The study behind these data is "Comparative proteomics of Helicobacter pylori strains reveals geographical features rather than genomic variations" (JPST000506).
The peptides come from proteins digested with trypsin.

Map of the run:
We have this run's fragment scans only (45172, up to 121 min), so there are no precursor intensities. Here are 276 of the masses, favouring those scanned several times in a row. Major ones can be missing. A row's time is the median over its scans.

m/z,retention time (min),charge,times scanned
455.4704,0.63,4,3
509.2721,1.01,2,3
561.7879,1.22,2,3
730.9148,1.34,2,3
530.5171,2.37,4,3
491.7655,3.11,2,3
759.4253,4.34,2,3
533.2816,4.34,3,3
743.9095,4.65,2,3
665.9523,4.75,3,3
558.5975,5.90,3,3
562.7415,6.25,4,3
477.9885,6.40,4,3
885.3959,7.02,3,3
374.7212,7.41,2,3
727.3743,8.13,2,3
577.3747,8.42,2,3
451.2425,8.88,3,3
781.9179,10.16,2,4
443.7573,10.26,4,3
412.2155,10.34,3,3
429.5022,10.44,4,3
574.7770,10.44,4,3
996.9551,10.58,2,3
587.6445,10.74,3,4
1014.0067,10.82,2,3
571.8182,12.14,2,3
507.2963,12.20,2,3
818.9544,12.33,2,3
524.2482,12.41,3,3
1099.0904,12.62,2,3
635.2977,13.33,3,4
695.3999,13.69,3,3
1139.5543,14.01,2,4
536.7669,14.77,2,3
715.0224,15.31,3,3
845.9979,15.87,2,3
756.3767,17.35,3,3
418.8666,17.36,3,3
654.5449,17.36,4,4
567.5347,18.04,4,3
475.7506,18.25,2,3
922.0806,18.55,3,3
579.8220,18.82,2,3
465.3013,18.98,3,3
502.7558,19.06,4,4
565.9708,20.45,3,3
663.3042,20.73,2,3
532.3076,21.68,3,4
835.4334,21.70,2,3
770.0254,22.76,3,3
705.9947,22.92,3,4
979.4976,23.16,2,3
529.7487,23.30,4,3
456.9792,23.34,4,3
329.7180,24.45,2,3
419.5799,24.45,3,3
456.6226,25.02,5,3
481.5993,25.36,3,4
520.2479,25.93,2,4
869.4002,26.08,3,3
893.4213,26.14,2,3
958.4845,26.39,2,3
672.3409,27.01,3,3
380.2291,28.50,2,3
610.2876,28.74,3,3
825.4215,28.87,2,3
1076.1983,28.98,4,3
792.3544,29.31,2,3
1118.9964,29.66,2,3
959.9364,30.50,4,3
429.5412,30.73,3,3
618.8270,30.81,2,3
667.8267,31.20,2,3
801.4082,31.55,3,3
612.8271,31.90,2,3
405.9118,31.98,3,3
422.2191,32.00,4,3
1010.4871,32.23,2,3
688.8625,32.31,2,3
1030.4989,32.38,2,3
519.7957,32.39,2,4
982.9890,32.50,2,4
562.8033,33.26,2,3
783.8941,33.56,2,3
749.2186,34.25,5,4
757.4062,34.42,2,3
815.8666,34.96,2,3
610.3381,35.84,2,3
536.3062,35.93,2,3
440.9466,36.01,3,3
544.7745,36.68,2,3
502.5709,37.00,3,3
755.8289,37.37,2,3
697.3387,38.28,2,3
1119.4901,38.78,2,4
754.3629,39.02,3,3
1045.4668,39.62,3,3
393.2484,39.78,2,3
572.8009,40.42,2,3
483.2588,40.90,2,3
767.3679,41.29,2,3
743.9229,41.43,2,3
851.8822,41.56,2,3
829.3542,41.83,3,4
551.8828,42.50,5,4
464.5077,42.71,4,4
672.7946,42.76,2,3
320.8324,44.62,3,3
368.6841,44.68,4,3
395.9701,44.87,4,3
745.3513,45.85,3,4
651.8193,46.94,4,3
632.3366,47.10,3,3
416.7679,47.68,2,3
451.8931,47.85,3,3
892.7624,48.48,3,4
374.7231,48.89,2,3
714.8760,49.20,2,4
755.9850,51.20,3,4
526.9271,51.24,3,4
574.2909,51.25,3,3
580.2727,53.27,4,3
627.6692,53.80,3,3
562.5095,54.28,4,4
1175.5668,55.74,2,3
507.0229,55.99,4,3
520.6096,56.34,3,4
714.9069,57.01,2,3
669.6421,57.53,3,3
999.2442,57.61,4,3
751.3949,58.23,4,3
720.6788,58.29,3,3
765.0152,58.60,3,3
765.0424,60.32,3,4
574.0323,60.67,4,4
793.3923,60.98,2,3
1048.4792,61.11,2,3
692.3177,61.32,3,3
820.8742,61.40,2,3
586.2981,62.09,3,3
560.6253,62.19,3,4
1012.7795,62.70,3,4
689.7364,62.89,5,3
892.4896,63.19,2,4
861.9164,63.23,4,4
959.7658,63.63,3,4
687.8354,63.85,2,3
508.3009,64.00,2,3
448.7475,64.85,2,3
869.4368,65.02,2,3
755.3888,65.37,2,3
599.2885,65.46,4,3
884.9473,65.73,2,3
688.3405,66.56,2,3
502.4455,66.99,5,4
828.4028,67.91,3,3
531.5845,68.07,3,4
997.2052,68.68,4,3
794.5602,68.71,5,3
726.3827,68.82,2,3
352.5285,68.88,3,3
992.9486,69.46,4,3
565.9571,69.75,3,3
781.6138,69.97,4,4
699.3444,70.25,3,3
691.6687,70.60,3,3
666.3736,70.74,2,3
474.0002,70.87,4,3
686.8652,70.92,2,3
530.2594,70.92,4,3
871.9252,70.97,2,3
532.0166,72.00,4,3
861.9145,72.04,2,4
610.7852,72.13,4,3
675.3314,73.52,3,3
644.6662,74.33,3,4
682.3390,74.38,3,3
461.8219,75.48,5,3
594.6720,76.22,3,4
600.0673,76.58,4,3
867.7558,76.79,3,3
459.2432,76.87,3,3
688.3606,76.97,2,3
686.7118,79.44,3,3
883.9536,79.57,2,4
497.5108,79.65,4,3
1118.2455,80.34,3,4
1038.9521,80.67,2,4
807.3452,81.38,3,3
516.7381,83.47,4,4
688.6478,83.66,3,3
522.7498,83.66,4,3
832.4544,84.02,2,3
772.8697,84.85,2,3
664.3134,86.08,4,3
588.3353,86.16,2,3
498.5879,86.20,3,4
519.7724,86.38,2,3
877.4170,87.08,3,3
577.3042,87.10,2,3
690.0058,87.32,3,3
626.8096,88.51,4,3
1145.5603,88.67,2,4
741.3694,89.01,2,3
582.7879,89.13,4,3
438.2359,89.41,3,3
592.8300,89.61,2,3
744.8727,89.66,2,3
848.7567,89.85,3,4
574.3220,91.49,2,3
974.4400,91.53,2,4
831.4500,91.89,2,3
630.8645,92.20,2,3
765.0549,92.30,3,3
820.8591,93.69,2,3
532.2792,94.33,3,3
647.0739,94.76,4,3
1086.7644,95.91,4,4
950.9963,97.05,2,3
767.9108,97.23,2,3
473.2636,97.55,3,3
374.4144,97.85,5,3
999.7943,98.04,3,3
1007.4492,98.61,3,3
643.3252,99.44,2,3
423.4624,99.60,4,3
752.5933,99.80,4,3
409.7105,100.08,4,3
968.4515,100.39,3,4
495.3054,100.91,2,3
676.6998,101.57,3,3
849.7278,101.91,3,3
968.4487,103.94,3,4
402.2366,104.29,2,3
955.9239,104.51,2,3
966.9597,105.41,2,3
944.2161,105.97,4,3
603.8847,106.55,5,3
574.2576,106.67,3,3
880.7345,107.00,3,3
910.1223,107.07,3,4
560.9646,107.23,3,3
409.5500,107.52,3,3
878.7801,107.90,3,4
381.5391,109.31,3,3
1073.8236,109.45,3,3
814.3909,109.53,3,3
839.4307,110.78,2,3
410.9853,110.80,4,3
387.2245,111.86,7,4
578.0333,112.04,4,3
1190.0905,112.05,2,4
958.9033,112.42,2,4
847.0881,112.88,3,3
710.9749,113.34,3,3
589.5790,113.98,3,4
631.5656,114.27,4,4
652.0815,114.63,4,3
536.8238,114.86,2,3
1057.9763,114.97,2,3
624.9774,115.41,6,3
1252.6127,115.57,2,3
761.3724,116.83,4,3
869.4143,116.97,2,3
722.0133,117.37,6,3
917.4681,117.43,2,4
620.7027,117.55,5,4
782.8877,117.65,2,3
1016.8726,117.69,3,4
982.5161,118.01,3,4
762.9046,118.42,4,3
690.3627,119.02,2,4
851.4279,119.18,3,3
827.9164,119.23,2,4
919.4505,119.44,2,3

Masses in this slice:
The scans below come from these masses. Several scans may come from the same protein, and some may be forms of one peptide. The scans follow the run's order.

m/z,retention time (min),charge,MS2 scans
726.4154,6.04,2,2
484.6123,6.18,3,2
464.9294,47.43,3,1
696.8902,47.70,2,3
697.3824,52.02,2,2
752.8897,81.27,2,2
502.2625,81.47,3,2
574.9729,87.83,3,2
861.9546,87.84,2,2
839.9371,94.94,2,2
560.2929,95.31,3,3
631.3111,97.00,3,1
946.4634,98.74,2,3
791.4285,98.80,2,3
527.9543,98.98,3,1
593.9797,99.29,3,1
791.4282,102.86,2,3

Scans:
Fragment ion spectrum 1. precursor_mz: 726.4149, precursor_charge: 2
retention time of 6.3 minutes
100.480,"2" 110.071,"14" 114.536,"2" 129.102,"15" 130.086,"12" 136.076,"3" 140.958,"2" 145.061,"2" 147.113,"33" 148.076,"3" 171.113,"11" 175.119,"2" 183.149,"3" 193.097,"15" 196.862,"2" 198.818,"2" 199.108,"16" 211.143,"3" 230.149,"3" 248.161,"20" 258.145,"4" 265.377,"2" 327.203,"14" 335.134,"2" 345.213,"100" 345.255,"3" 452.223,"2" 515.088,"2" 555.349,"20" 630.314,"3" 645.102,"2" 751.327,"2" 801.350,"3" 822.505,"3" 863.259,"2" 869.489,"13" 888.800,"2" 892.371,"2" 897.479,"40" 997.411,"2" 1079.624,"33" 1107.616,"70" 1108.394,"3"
Assigned peaks: 147.113 -> y1 +K, 248.161 -> y2 +T, 345.213 -> y3 +P, 555.349 -> y5 +PL, 822.505 -> y8 +GPI, 145.061 -> b2 +SG, 630.314 -> b6, 897.479 -> b9 +GPI, 1107.616 -> b11 +PL, 129.102 -> y1-H2O, 130.086 -> y1-NH3, 230.149 -> y2-H2O, 327.203 -> y3-H2O, 869.489 -> a9, 1079.624 -> a11, 171.113 -> int PT-CO, 183.149 -> int PI-CO, 199.108 -> int PT, 211.143 -> int PI
Top candidate: SGSEIRGPIPLPTK
Est. probability: 90%
Also possible: none close
Source protein: Small ribosomal subunit protein uS10 (rpsJ, P66328)

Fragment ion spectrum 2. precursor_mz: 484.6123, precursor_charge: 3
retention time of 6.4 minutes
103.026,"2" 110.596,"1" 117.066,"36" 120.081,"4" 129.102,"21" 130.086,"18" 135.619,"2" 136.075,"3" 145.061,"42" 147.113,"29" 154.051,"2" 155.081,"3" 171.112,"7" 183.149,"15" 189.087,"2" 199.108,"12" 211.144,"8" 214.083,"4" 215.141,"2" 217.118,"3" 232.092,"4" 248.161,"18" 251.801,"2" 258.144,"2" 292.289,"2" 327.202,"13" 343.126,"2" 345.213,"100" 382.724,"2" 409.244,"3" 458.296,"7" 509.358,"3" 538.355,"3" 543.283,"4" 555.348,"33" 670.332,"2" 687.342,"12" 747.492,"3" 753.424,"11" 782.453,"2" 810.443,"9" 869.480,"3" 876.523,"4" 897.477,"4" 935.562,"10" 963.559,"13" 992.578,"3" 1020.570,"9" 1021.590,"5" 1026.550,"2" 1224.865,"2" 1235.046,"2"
The same neutral mass as scan 1, in a different charge state and at about the same time. Shared peaks include that scan's b2, b9, y1, y2, y3 and y5.
Assigned peaks: 147.113 -> y1 +K, 248.161 -> y2 +T, 345.213 -> y3 +P, 458.296 -> y4 +L, 555.348 -> y5 +P, 145.061 -> b2 +SG, 232.092 -> b3 +S, 687.342 -> b7, 897.477 -> b9 +PI, 129.102 -> y1-H2O, 130.086 -> y1-NH3, 327.202 -> y3-H2O, 214.083 -> b3-H2O, 343.126 -> b4-H2O, 117.066 -> a2, 869.480 -> a9, 155.081 -> int GP, 171.112 -> int PT-CO, 183.149 -> int PI-CO, 199.108 -> int PT, 211.144 -> int PI, 409.244 -> int PLPT
Top candidate: SGSEIRGPIPLPTK
Est. probability: 99%
Also possible: none close
Source protein: Small ribosomal subunit protein uS10 (rpsJ, P66328)

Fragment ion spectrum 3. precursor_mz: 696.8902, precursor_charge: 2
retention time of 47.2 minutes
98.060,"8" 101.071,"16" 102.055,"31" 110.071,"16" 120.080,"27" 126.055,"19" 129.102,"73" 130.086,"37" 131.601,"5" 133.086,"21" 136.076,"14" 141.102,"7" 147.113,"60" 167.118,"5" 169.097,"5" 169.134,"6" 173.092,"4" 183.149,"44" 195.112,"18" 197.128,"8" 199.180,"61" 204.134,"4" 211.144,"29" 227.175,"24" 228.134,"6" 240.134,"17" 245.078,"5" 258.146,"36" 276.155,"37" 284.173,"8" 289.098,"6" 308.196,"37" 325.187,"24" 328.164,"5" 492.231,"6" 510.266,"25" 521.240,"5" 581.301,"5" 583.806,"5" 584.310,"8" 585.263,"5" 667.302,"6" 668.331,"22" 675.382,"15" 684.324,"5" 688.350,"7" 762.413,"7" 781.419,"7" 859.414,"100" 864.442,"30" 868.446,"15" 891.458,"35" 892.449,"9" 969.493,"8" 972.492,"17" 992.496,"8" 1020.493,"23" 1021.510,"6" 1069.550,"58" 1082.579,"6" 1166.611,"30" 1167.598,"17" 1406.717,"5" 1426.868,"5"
Assigned peaks: 147.113 -> y1 +K, 276.155 -> y2 +E, 492.231 -> y4 +SE, 859.414 -> y8, 972.492 -> y9 +L, 1069.550 -> y10 +P, 1166.611 -> y11 +P, 583.806 -> y11++, 227.175 -> b2 +LL, 129.102 -> y1-H2O, 130.086 -> y1-NH3, 258.146 -> y2-H2O, 199.180 -> a2, 308.196 -> int LPP, 325.187 -> int LPN, 102.055 -> E immonium
Top candidate: LLPPLPNGVSEEK
Est. probability: 99%
Also possible: none close
Source protein: ATP-dependent protease ATPase subunit HslU (hslU, O25254)

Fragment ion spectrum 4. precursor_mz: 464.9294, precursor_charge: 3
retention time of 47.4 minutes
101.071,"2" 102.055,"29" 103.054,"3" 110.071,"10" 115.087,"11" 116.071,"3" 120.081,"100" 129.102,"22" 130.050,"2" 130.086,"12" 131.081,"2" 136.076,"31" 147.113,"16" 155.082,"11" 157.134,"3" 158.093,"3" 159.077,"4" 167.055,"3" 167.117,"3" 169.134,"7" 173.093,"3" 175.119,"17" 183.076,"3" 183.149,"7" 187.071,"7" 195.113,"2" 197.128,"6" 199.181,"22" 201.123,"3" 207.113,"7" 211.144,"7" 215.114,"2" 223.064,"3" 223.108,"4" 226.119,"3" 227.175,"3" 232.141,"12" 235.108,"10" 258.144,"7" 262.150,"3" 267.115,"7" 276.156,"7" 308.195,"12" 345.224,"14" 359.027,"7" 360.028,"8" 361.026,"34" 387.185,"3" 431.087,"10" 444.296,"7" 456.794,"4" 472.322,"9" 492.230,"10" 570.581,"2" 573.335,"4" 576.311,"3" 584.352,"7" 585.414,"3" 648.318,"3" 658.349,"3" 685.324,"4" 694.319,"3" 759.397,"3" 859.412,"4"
The same neutral mass as scan 3, in a different charge state and at about the same time. Shared peaks include that scan's b2, y1, y2, y4 and y8.
Assigned peaks: 147.113 -> y1 +K, 276.156 -> y2 +E, 492.230 -> y4 +SE, 648.318 -> y6 +GV, 859.412 -> y8 +PN, 227.175 -> b2 +LL, 129.102 -> y1-H2O, 130.086 -> y1-NH3, 258.144 -> y2-H2O, 387.185 -> y3-H2O, 199.181 -> a2, 102.055 -> E immonium
Top candidate: LLPPLPNGVSEEK
Est. probability: 99%
Also possible: none close
Source protein: ATP-dependent protease ATPase subunit HslU (hslU, O25254)

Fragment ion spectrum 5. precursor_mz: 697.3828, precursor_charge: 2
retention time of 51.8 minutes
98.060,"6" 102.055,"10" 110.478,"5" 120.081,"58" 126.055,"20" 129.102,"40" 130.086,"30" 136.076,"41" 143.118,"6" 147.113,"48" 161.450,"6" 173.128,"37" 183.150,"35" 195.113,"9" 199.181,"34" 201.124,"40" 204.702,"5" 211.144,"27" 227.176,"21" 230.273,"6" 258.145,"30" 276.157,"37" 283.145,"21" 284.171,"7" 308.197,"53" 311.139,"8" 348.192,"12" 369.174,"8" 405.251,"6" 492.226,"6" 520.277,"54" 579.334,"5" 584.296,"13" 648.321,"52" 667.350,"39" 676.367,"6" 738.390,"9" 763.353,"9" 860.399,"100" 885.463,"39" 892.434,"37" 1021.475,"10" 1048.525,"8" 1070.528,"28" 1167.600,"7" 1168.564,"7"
Relative to scan 4, this peptide measures about 0.98 Da heavier. Shared peaks include that scan's b2, y1, y2, y4 and y6. Moved by the same mass: that scan's y8 to 860.399.
Assigned peaks: 147.113 -> y1 +K, 276.157 -> y2 +E, 492.226 -> y4 +SE, 648.321 -> y6 +GV, 763.353 -> y7 +N[Deamidated], 860.399 -> y8 +P, 1070.528 -> y10 +PL, 1167.600 -> y11 +P, 584.296 -> y11++, 227.176 -> b2 +LL, 129.102 -> y1-H2O, 130.086 -> y1-NH3, 258.145 -> y2-H2O, 199.181 -> a2, 308.197 -> int LPP, 369.174 -> int PN[Deamidated]GV, 405.251 -> int PPLP, 520.277 -> int PPLPN[Deamidated], 102.055 -> E immonium
Top candidate: LLPPLPN[Deamidated]GVSEEK
Est. probability: 98%
Also possible: none close
Source protein: ATP-dependent protease ATPase subunit HslU (hslU, O25254)

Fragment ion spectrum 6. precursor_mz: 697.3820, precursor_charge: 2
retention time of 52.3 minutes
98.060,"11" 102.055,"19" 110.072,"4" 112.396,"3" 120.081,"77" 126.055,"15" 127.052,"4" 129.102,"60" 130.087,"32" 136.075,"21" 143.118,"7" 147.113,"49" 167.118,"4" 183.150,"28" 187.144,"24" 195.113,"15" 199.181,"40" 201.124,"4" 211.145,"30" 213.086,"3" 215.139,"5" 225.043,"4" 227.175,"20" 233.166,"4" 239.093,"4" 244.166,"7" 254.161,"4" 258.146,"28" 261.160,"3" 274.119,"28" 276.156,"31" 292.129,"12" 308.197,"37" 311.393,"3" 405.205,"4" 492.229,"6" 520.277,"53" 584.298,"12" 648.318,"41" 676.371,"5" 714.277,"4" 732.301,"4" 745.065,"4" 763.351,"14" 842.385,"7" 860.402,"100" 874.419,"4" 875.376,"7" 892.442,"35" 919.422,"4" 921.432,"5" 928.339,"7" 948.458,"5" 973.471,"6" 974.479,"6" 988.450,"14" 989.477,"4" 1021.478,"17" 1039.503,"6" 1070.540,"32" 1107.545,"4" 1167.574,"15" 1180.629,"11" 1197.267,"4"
Same precursor as scan 5. Shared peaks include scan 5's y2, y4, y6, y7, y8, y10, y11 and y11++.
Assigned peaks: 147.113 -> y1 +K, 276.156 -> y2 +E, 405.205 -> y3 +E, 492.229 -> y4 +S, 648.318 -> y6 +GV, 763.351 -> y7 +N[Deamidated], 860.402 -> y8 +P, 973.471 -> y9 +L, 1070.540 -> y10 +P, 1167.574 -> y11 +P, 584.298 -> y11++, 227.175 -> b2 +LL, 129.102 -> y1-H2O, 130.087 -> y1-NH3, 258.146 -> y2-H2O, 842.385 -> y8-H2O, 199.181 -> a2, 167.118 -> int PP-CO, 183.150 -> int LP-CO, 195.113 -> int PP, 211.145 -> int LP, 213.086 -> int PN[Deamidated], 308.197 -> int LPP, 520.277 -> int PPLPN[Deamidated], 102.055 -> E immonium, 974.479 -> y9 M+1
Top candidate: LLPPLPN[Deamidated]GVSEEK
Est. probability: 99%
Also possible: none close
Source protein: ATP-dependent protease ATPase subunit HslU (hslU, O25254)

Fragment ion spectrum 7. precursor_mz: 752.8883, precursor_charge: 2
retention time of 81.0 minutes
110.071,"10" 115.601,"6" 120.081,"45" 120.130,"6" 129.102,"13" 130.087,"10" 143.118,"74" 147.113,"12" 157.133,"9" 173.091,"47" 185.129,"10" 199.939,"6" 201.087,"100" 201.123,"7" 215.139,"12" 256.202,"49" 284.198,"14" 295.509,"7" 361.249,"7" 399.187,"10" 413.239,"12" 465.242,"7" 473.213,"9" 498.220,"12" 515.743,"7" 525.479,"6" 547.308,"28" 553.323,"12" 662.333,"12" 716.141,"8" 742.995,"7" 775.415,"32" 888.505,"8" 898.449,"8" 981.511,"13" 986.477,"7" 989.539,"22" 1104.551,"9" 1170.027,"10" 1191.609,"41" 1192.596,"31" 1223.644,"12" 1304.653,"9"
Assigned peaks: 147.113 -> y1 +K, 547.308 -> y5, 662.333 -> y6 +D, 775.415 -> y7 +L, 888.505 -> y8 +L, 989.539 -> y9 +T, 1191.609 -> y11 +SD, 201.087 -> b2 +AE, 129.102 -> y1-H2O, 130.087 -> y1-NH3, 498.220 -> b5-H2O, 173.091 -> a2, 157.133 -> int AI-CO, 185.129 -> int AI, 201.123 -> int IS, 215.139 -> int TL
Top candidate: AEISDTLLDSEAIK
Est. probability: 99%
Also possible: none close
Source protein: ATP-dependent protease ATPase subunit HslU (hslU, O25254)

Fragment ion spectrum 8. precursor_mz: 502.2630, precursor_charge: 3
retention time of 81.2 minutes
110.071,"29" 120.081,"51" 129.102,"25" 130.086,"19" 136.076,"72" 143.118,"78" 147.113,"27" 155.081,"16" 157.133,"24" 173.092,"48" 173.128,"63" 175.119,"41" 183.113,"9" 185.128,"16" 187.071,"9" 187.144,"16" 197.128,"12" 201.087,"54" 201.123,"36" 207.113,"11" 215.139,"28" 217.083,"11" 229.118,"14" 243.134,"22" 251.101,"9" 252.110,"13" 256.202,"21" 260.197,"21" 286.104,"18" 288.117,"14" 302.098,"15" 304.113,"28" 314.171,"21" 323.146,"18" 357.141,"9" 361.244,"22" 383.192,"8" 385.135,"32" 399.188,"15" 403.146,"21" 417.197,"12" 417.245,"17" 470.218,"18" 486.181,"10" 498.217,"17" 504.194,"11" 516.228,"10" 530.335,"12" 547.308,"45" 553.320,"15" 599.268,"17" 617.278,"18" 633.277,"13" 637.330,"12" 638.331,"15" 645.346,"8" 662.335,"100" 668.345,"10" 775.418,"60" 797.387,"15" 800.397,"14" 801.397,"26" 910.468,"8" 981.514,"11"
Same neutral mass as scan 7, in a different charge state and at about the same time. Recurring here: that scan's b2, y1, y5, y6 and y7.
Assigned peaks: 147.113 -> y1 +K, 260.197 -> y2 +I, 547.308 -> y5 +SEA, 662.335 -> y6 +D, 775.418 -> y7 +L, 201.087 -> b2 +AE, 314.171 -> b3 +I, 516.228 -> b5 +SD, 617.278 -> b6 +T, 129.102 -> y1-H2O, 130.086 -> y1-NH3, 383.192 -> b4-H2O, 498.217 -> b5-H2O, 599.268 -> b6-H2O, 173.092 -> a2, 286.104 -> int SDT-H2O, 288.117 -> int SEA, 304.113 -> int SDT, 403.146 -> int DSEA, 417.197 -> int ISDT
Top candidate: AEISDTLLDSEAIK
Est. probability: 99%
Also possible: none close
Source protein: ATP-dependent protease ATPase subunit HslU (hslU, O25254)

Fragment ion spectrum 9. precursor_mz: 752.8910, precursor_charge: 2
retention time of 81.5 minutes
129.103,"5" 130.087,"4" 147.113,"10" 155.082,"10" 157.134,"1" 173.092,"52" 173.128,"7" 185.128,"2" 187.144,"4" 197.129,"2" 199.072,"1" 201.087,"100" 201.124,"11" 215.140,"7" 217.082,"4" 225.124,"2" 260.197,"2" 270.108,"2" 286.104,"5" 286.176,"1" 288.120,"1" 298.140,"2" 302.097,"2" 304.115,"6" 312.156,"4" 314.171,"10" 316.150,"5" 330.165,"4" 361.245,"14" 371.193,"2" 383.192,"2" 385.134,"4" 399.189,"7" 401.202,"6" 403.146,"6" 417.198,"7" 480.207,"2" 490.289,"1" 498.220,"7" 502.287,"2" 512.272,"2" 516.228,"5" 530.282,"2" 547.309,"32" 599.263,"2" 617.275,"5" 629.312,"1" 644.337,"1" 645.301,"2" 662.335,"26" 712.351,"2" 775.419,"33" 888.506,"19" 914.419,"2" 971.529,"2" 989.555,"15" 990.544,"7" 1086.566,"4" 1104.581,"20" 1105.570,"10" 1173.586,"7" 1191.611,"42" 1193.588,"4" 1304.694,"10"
The same neutral mass as scan 8, in a different charge state and at about the same time. Shared peaks include scan 8's b3, b5, b6, y1, y2, y5, y6 and y7.
Assigned peaks: 147.113 -> y1 +K, 260.197 -> y2 +I, 547.309 -> y5 +SEA, 662.335 -> y6 +D, 775.419 -> y7 +L, 888.506 -> y8 +L, 989.555 -> y9 +T, 1104.581 -> y10 +D, 1191.611 -> y11 +S, 1304.694 -> y12 +I, 201.087 -> b2 +AE, 314.171 -> b3 +I, 401.202 -> b4 +S, 516.228 -> b5 +D, 617.275 -> b6 +T, 129.103 -> y1-H2O, 130.087 -> y1-NH3, 530.282 -> y5-NH3, 1086.566 -> y10-H2O, 383.192 -> b4-H2O, 498.220 -> b5-H2O, 599.263 -> b6-H2O, 712.351 -> b7-H2O, 173.092 -> a2, 286.176 -> a3, 157.134 -> int AI-CO, 173.128 -> int IS-CO, 185.128 -> int AI, 187.144 -> int TL-CO, 197.129 -> int TL-H2O, 199.072 -> int DT-H2O, 201.124 -> int IS, 215.140 -> int TL, 217.082 -> int DT, 270.108 -> int SEA-H2O, 286.104 -> int SDT-H2O, 288.120 -> int SEA, 298.140 -> int ISD-H2O, 304.115 -> int SDT, 312.156 -> int EIS-H2O, 316.150 -> int ISD, 330.165 -> int EIS, 403.146 -> int DSEA, 417.198 -> int ISDT
Top candidate: AEISDTLLDSEAIK
Est. probability: 99%
Also possible: none close
Source protein: ATP-dependent protease ATPase subunit HslU (hslU, O25254)

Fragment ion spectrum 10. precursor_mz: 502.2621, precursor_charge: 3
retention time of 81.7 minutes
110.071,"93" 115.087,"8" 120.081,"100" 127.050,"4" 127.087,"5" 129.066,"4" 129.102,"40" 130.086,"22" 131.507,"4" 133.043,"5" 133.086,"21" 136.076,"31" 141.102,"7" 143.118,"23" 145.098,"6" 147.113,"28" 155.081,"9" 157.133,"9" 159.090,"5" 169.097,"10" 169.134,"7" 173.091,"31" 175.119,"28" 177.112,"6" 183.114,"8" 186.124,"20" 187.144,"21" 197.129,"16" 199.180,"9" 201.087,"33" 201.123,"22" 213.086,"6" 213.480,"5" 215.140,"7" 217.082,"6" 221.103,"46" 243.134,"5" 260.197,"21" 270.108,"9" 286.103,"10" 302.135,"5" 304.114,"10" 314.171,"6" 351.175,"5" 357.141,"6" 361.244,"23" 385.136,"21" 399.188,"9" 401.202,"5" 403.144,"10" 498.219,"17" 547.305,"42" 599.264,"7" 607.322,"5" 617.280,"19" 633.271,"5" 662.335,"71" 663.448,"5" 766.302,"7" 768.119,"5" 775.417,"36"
The same neutral mass as scan 7, at another charge. Shared peaks include scan 7's b2, y1, y5, y6 and y7.
Assigned peaks: 147.113 -> y1 +K, 260.197 -> y2 +I, 547.305 -> y5 +SEA, 662.335 -> y6 +D, 775.417 -> y7 +L, 201.087 -> b2 +AE, 314.171 -> b3 +I, 401.202 -> b4 +S, 617.280 -> b6 +DT, 129.102 -> y1-H2O, 130.086 -> y1-NH3, 498.219 -> b5-H2O, 599.264 -> b6-H2O, 173.091 -> a2, 286.103 -> int SDT-H2O, 304.114 -> int SDT, 403.144 -> int DSEA
Top candidate: AEISDTLLDSEAIK
Est. probability: 99%
Also possible: none close
Source protein: ATP-dependent protease ATPase subunit HslU (hslU, O25254)

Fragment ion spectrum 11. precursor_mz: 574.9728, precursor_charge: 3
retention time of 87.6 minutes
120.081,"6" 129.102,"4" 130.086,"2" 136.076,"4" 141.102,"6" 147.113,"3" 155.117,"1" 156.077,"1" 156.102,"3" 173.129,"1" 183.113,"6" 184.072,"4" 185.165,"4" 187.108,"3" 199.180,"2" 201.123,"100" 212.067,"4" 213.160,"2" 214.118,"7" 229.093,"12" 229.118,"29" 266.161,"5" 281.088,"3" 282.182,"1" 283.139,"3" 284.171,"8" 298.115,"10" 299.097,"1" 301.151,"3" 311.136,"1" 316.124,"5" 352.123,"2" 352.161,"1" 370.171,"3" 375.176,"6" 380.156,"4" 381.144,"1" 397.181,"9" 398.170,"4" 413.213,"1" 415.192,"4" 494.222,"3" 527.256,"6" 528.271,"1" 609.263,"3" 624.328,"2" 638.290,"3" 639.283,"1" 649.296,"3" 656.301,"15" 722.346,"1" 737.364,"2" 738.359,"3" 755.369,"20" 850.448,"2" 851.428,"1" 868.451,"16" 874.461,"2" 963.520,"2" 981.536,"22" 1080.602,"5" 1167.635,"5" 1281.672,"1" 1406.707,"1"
Assigned peaks: 147.113 -> y1 +K, 284.171 -> y2 +H, 413.213 -> y3 +E, 527.256 -> y4 +N, 656.301 -> y5 +E, 755.369 -> y6 +V, 868.451 -> y7 +L, 981.536 -> y8 +L, 1080.602 -> y9 +V, 1167.635 -> y10 +S, 1281.672 -> y11 +N, 229.118 -> b2 +DL, 129.102 -> y1-H2O, 130.086 -> y1-NH3, 266.161 -> y2-H2O, 638.290 -> y5-H2O, 850.448 -> y7-H2O, 851.428 -> y7-NH3, 963.520 -> y8-H2O, 201.123 -> a2, 185.165 -> int LV-CO, 187.108 -> int SV, 213.160 -> int LV, 214.118 -> int VN, 229.093 -> int NN, 283.139 -> int NSV-H2O, 298.115 -> int NNS-H2O, 301.151 -> int NSV, 316.124 -> int NNS, 415.192 -> int VNNS
Top candidate: DLVNNSVLLVENEHK
Est. probability: 99%
Also possible: none close
Source protein: ATP-dependent protease ATPase subunit HslU (hslU, O25254)

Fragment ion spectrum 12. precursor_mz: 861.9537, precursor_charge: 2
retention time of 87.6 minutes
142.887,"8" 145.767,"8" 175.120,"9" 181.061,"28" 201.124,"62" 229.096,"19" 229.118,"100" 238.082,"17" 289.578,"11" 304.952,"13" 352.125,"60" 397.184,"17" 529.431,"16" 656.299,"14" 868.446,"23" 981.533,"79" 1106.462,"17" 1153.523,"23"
Same neutral mass as scan 11, in a different charge state and at about the same time. The peaks in common include scan 11's b2, y5, y7 and y8.
Assigned peaks: 656.299 -> y5, 868.446 -> y7 +LV, 981.533 -> y8 +L, 229.118 -> b2 +DL, 201.124 -> a2
Top candidate: DLVNNSVLLVENEHK
Est. probability: 90%
Also possible: none close
Source protein: ATP-dependent protease ATPase subunit HslU (hslU, O25254)

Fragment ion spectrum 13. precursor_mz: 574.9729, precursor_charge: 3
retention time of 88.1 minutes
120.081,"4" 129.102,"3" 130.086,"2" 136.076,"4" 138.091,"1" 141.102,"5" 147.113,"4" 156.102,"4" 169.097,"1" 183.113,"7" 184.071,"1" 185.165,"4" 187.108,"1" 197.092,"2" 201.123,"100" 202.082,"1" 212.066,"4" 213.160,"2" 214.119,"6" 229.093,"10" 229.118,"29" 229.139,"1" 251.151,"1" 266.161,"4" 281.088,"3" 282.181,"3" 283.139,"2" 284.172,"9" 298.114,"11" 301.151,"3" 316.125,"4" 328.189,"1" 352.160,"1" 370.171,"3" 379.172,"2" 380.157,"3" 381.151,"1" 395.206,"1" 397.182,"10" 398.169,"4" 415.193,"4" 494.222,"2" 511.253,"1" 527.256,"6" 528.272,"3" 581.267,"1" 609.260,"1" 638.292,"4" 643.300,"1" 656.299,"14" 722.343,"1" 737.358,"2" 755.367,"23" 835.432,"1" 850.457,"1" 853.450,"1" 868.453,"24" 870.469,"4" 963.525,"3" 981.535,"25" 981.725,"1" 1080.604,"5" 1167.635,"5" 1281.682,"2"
The same precursor as scan 11. The peaks in common include scan 11's y4, y5, y6, y7, y8, y9, y10 and y11.
Assigned peaks: 147.113 -> y1 +K, 284.172 -> y2 +H, 527.256 -> y4 +NE, 656.299 -> y5 +E, 755.367 -> y6 +V, 868.453 -> y7 +L, 981.535 -> y8 +L, 1080.604 -> y9 +V, 1167.635 -> y10 +S, 1281.682 -> y11 +N, 229.118 -> b2 +DL, 328.189 -> b3 +V, 643.300 -> b6 +NNS, 129.102 -> y1-H2O, 130.086 -> y1-NH3, 266.161 -> y2-H2O, 395.206 -> y3-H2O, 638.292 -> y5-H2O, 737.358 -> y6-H2O, 963.525 -> y8-H2O, 201.123 -> a2, 169.097 -> int SV-H2O, 184.071 -> int NS-H2O, 185.165 -> int LV-CO, 187.108 -> int SV, 202.082 -> int NS, 213.160 -> int LV, 214.119 -> int VN, 229.093 -> int NN, 283.139 -> int NSV-H2O, 298.114 -> int NNS-H2O, 301.151 -> int NSV, 316.125 -> int NNS, 381.151 -> int NEH, 415.193 -> int VNNS
Top candidate: DLVNNSVLLVENEHK
Est. probability: 99%
Also possible: none close
Source protein: ATP-dependent protease ATPase subunit HslU (hslU, O25254)

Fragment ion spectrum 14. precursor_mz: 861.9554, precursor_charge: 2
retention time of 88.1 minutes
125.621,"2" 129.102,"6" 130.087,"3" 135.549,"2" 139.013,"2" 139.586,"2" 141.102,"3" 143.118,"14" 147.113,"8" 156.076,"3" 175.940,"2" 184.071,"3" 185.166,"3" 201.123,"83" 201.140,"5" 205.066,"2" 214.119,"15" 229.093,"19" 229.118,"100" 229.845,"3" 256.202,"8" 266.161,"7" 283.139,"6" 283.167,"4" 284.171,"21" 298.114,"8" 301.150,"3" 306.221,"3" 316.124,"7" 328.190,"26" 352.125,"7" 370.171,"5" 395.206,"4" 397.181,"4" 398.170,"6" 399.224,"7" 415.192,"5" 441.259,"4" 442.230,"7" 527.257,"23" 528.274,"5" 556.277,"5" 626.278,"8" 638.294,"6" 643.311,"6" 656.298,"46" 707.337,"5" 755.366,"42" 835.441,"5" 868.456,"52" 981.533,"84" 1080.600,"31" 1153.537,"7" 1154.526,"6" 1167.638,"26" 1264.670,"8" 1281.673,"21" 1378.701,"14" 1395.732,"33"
The same neutral mass as scan 11, at another charge. The peaks in common include that scan's y4, y5, y6, y7, y8, y9, y10 and y11.
Assigned peaks: 147.113 -> y1 +K, 284.171 -> y2 +H, 527.257 -> y4 +NE, 656.298 -> y5 +E, 755.366 -> y6 +V, 868.456 -> y7 +L, 981.533 -> y8 +L, 1080.600 -> y9 +V, 1167.638 -> y10 +S, 1281.673 -> y11 +N, 1395.732 -> y12 +N, 229.118 -> b2 +DL, 328.190 -> b3 +V, 442.230 -> b4 +N, 556.277 -> b5 +N, 643.311 -> b6 +S, 129.102 -> y1-H2O, 130.087 -> y1-NH3, 266.161 -> y2-H2O, 395.206 -> y3-H2O, 638.294 -> y5-H2O, 1264.670 -> y11-NH3, 1378.701 -> y12-NH3, 626.278 -> b6-NH3, 201.123 -> a2, 528.274 -> a5, 214.119 -> int VN, 229.093 -> int NN, 283.139 -> int NSV-H2O, 298.114 -> int NNS-H2O, 301.150 -> int NSV, 316.124 -> int NNS, 415.192 -> int VNNS
Top candidate: DLVNNSVLLVENEHK
Est. probability: 99%
Also possible: none close
Source protein: ATP-dependent protease ATPase subunit HslU (hslU, O25254)

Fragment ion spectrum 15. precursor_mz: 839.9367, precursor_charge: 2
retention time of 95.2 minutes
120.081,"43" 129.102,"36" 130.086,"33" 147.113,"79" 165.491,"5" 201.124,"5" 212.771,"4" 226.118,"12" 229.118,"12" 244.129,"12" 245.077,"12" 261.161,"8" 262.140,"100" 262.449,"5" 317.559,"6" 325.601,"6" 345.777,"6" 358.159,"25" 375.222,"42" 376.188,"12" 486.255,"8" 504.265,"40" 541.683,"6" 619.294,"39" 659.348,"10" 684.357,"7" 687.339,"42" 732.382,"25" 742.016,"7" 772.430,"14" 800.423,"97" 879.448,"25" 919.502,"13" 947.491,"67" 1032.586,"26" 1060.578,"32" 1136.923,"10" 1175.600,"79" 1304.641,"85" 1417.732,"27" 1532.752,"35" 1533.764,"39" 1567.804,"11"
Assigned peaks: 147.113 -> y1 +K, 262.140 -> y2 +D, 375.222 -> y3 +I, 504.265 -> y4 +E, 619.294 -> y5 +D, 732.382 -> y6 +I, 879.448 -> y7 +F, 687.339 -> b7, 800.423 -> b8 +I, 947.491 -> b9 +F, 1060.578 -> b10 +I, 1175.600 -> b11 +D, 1304.641 -> b12 +E, 1417.732 -> b13 +I, 1532.752 -> b14 +D, 129.102 -> y1-H2O, 130.086 -> y1-NH3, 244.129 -> y2-H2O, 486.255 -> y4-H2O, 659.348 -> a7, 772.430 -> a8, 919.502 -> a9, 1032.586 -> a10, 201.124 -> int ID-CO, 229.118 -> int ID, 245.077 -> int DE, 261.161 -> int IF, 358.159 -> int IDE, 376.188 -> int FID, 120.081 -> F immonium, 1533.764 -> b14 M+1
Top candidate: RAESSGVIFIDEIDK
Est. probability: 99%
Also possible: none close
Source protein: ATP-dependent protease ATPase subunit HslU (hslU, O25254)

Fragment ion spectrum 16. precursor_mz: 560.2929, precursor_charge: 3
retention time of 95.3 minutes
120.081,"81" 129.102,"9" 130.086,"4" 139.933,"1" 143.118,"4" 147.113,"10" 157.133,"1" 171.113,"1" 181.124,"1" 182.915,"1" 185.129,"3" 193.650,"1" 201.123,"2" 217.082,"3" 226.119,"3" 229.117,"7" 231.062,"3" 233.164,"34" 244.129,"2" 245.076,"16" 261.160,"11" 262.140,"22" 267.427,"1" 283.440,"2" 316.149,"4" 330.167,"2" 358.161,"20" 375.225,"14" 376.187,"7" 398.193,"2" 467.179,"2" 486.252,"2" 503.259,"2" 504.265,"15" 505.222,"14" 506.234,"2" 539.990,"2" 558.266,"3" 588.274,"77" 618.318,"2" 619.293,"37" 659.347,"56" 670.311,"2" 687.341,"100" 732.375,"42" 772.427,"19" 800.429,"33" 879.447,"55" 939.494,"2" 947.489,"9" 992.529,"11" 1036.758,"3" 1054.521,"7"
Same neutral mass as scan 15, at another charge and at about the same time. Recurring here: scan 15's b9, y1, y2, y3, y4, y5, y6 and y7.
Assigned peaks: 147.113 -> y1 +K, 262.140 -> y2 +D, 375.225 -> y3 +I, 504.265 -> y4 +E, 619.293 -> y5 +D, 732.375 -> y6 +I, 879.447 -> y7 +F, 992.529 -> y8 +I, 588.274 -> b6, 687.341 -> b7 +V, 800.429 -> b8 +I, 947.489 -> b9 +F, 129.102 -> y1-H2O, 130.086 -> y1-NH3, 244.129 -> y2-H2O, 486.252 -> y4-H2O, 670.311 -> b7-NH3, 659.347 -> a7, 772.427 -> a8, 201.123 -> int ID-CO, 217.082 -> int ES, 229.117 -> int ID, 233.164 -> int IF-CO, 245.076 -> int DE, 261.160 -> int IF, 358.161 -> int IDE, 376.187 -> int FID, 120.081 -> F immonium
Top candidate: RAESSGVIFIDEIDK
Est. probability: 99%
Also possible: none close
Source protein: ATP-dependent protease ATPase subunit HslU (hslU, O25254)

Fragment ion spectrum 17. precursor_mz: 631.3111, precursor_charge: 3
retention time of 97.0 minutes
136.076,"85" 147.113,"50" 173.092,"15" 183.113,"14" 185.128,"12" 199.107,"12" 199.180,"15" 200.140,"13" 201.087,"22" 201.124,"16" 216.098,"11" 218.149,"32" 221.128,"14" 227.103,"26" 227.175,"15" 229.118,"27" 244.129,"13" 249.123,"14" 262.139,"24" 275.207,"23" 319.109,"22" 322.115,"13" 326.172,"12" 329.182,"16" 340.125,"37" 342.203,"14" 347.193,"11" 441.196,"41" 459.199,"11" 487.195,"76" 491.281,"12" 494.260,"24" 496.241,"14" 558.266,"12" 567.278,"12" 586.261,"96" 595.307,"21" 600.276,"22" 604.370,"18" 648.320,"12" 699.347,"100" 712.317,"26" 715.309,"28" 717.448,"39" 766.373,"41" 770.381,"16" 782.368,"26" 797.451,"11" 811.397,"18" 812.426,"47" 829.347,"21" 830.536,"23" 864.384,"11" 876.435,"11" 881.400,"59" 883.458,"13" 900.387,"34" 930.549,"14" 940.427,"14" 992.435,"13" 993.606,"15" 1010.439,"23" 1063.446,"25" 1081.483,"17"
Assigned peaks: 147.113 -> y1 +K, 712.317 -> y6, 940.427 -> y8 +EV, 229.118 -> b2 +LD, 342.203 -> b3 +L, 648.320 -> y6-CH4SO, 876.435 -> y8-CH4SO, 881.400 -> y16-NH3++, 201.124 -> a2
Top candidate: LDLAPEVDVEVTSM[Oxidation]ETK
Est. probability: 90%
Also possible: none close
Source protein: Small ribosomal subunit protein uS10 (rpsJ, P66328)

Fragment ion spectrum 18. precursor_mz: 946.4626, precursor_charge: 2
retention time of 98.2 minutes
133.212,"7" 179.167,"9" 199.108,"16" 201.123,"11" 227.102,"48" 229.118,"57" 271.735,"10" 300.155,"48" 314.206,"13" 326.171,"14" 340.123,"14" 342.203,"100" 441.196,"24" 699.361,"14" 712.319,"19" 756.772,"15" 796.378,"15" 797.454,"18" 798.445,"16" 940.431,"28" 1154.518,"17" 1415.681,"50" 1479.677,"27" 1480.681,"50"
The same neutral mass as scan 17, in a different charge state. The peaks in common include that scan's b2, b3, y6 and y8.
Assigned peaks: 712.319 -> y6, 940.431 -> y8 +EV, 1154.518 -> y10 +DV, 1479.677 -> y13 +PEV, 229.118 -> b2 +LD, 342.203 -> b3 +L, 201.123 -> a2, 314.206 -> a3, 199.108 -> int PE-CO, 227.102 -> int PE, 300.155 -> int DLA, 326.171 -> int PEV, 441.196 -> int PEVD
Top candidate: LDLAPEVDVEVTSM[Oxidation]ETK
Est. probability: 90%
Also possible: none close
Source protein: Small ribosomal subunit protein uS10 (rpsJ, P66328)

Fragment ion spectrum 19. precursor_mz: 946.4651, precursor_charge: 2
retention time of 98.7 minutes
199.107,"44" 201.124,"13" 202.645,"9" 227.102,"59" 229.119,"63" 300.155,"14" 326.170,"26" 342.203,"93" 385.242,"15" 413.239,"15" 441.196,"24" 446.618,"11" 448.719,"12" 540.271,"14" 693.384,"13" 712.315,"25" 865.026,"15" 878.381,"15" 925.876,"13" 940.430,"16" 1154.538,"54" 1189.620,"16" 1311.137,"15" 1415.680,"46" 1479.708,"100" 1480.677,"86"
The same neutral mass as scan 17, at another charge, but 2 min later. Recurring here: that scan's b2, b3, y6 and y8.
Assigned peaks: 712.315 -> y6, 940.430 -> y8 +EV, 1154.538 -> y10 +DV, 1479.708 -> y13 +PEV, 229.119 -> b2 +LD, 342.203 -> b3 +L, 413.239 -> b4 +A, 201.124 -> a2, 385.242 -> a4, 199.107 -> int PE-CO, 227.102 -> int PE, 300.155 -> int DLA, 326.170 -> int PEV, 441.196 -> int PEVD, 540.271 -> int PEVDV
Top candidate: LDLAPEVDVEVTSM[Oxidation]ETK
Est. probability: 90%
Also possible: none close
Source protein: Small ribosomal subunit protein uS10 (rpsJ, P66328)

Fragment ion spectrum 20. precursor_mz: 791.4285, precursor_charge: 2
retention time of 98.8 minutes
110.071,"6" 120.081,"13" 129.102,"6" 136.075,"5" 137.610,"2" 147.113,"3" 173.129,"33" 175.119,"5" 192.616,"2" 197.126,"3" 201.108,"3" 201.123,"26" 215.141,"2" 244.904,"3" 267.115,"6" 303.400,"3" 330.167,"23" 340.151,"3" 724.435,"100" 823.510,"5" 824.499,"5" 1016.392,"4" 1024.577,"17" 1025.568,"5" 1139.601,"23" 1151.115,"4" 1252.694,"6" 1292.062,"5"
Assigned peaks: 175.119 -> y1 +R, 724.435 -> y6, 823.510 -> y7 +V, 1024.577 -> y9 +SN, 1139.601 -> y10 +D, 1252.694 -> y11 +I, 201.123 -> b2 +SI, 330.167 -> b3 +E, 173.129 -> a2, 197.126 -> int VP
Top candidate: SIEIDSNVPPEILR
Est. probability: 99%
Also possible: none close
Source protein: ATP-dependent protease ATPase subunit HslU (hslU, O25254)

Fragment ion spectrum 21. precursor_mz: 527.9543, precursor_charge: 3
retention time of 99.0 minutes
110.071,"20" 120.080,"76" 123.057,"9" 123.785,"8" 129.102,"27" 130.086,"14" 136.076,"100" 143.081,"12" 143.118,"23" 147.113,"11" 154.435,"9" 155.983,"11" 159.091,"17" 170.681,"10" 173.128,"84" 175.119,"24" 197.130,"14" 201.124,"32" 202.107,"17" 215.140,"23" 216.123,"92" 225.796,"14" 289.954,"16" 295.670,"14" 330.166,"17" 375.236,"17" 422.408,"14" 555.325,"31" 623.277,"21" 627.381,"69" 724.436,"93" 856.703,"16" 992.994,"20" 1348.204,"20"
Same neutral mass as scan 20, at another charge and at about the same time. Recurring here: scan 20's b2, b3, y1 and y6.
Assigned peaks: 175.119 -> y1 +R, 627.381 -> y5, 724.436 -> y6 +P, 201.124 -> b2 +SI, 330.166 -> b3 +E, 173.128 -> a2
Top candidate: SIEIDSNVPPEILR
Est. probability: 90%
Also possible: none close
Source protein: ATP-dependent protease ATPase subunit HslU (hslU, O25254)

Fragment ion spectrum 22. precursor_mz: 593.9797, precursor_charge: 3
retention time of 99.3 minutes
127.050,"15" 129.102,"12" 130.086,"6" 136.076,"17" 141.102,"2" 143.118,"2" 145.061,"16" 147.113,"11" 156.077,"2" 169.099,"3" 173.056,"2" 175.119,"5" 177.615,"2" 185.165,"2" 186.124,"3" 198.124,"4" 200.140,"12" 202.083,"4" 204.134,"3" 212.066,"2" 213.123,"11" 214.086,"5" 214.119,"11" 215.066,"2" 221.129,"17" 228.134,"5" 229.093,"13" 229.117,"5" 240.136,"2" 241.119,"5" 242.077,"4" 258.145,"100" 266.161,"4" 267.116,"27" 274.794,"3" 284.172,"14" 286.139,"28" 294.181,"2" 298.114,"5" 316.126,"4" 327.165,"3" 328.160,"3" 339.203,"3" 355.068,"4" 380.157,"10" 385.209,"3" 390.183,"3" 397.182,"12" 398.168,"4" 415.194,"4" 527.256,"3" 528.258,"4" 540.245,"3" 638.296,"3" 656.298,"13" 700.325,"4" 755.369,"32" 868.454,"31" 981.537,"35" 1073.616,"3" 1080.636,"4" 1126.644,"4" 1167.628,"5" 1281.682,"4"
Compared with scan 13, this peptide measures about 57.02 Da heavier. Recurring here: that scan's y2, y4, y5, y6, y7, y8, y10 and y11. Shifted by that mass: scan 13's b2 to 286.139, b3 to 385.209, b6 to 700.325.
Assigned peaks: 147.113 -> y1 +K, 284.172 -> y2 +H, 527.256 -> y4 +NE, 656.298 -> y5 +E, 755.369 -> y6 +V, 868.454 -> y7 +L, 981.537 -> y8 +L, 1167.628 -> y10 +SV, 1281.682 -> y11 +N, 173.056 -> b1 +[Carbamidomethyl]-D, 286.139 -> b2 +L, 385.209 -> b3 +V, 700.325 -> b6 +NNS, 129.102 -> y1-H2O, 130.086 -> y1-NH3, 266.161 -> y2-H2O, 638.296 -> y5-H2O, 145.061 -> a1, 258.145 -> a2, 186.124 -> int VN-CO, 202.083 -> int NS, 214.119 -> int VN, 229.093 -> int NN, 229.117 -> int VE, 298.114 -> int NNS-H2O, 316.126 -> int NNS, 328.160 -> int VNN, 415.194 -> int VNNS
Top candidate: [Carbamidomethyl]-DLVNNSVLLVENEHK
Est. probability: 80%
Also possible: D[Carbamidomethyl]LVNNSVLLVENEHK - 5%
The peaks do not settle the modification site.
Source protein: ATP-dependent protease ATPase subunit HslU (hslU, O25254)

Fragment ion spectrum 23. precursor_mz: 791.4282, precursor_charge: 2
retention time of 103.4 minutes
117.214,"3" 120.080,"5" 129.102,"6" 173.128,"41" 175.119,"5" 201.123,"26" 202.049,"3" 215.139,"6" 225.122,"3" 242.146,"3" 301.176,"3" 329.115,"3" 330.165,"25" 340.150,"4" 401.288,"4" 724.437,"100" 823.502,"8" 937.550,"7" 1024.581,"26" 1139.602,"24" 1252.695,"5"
Same precursor as scan 20, but 5 min later. Shared peaks include scan 20's b2, b3, y1, y6, y7, y9, y10 and y11.
Assigned peaks: 175.119 -> y1 +R, 401.288 -> y3 +IL, 724.437 -> y6 +PPE, 823.502 -> y7 +V, 937.550 -> y8 +N, 1024.581 -> y9 +S, 1139.602 -> y10 +D, 1252.695 -> y11 +I, 201.123 -> b2 +SI, 330.165 -> b3 +E, 173.128 -> a2
Top candidate: SIEIDSNVPPEILR
Est. probability: 99%
Also possible: none close
Source protein: ATP-dependent protease ATPase subunit HslU (hslU, O25254)

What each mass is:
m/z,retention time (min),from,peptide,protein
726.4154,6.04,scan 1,SGSEIRGPIPLPTK,rpsJ
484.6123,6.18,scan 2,SGSEIRGPIPLPTK,rpsJ
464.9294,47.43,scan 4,LLPPLPNGVSEEK,hslU
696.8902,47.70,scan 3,LLPPLPNGVSEEK,hslU
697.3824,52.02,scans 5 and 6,LLPPLPN[Deamidated]GVSEEK,hslU
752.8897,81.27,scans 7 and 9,AEISDTLLDSEAIK,hslU
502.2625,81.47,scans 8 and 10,AEISDTLLDSEAIK,hslU
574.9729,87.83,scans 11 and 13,DLVNNSVLLVENEHK,hslU
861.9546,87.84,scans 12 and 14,DLVNNSVLLVENEHK,hslU
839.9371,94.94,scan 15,RAESSGVIFIDEIDK,hslU
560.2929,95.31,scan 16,RAESSGVIFIDEIDK,hslU
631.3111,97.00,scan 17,LDLAPEVDVEVTSM[Oxidation]ETK,rpsJ
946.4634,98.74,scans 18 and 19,LDLAPEVDVEVTSM[Oxidation]ETK,rpsJ
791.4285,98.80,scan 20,SIEIDSNVPPEILR,hslU
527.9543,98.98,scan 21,SIEIDSNVPPEILR,hslU
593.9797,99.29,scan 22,[Carbamidomethyl]-DLVNNSVLLVENEHK (site uncertain),hslU
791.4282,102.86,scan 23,SIEIDSNVPPEILR,hslU

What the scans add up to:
- Scans 1, 2, 17, 18 and 19: 2 peptides of Small ribosomal subunit protein uS10 (rpsJ, P66328). These scans cover residues 30-43 and 88-104 of its 104 residues.
- Scans 3, 4, 5, 6, 7, 8, 9, 10, 11, 12, 13, 14, 15, 16, 20, 21, 22 and 23: 5 peptides of ATP-dependent protease ATPase subunit HslU (hslU, O25254). These scans cover residues 104-118, 137-149, 182-195, 226-239 and 245-259 of its 443 residues.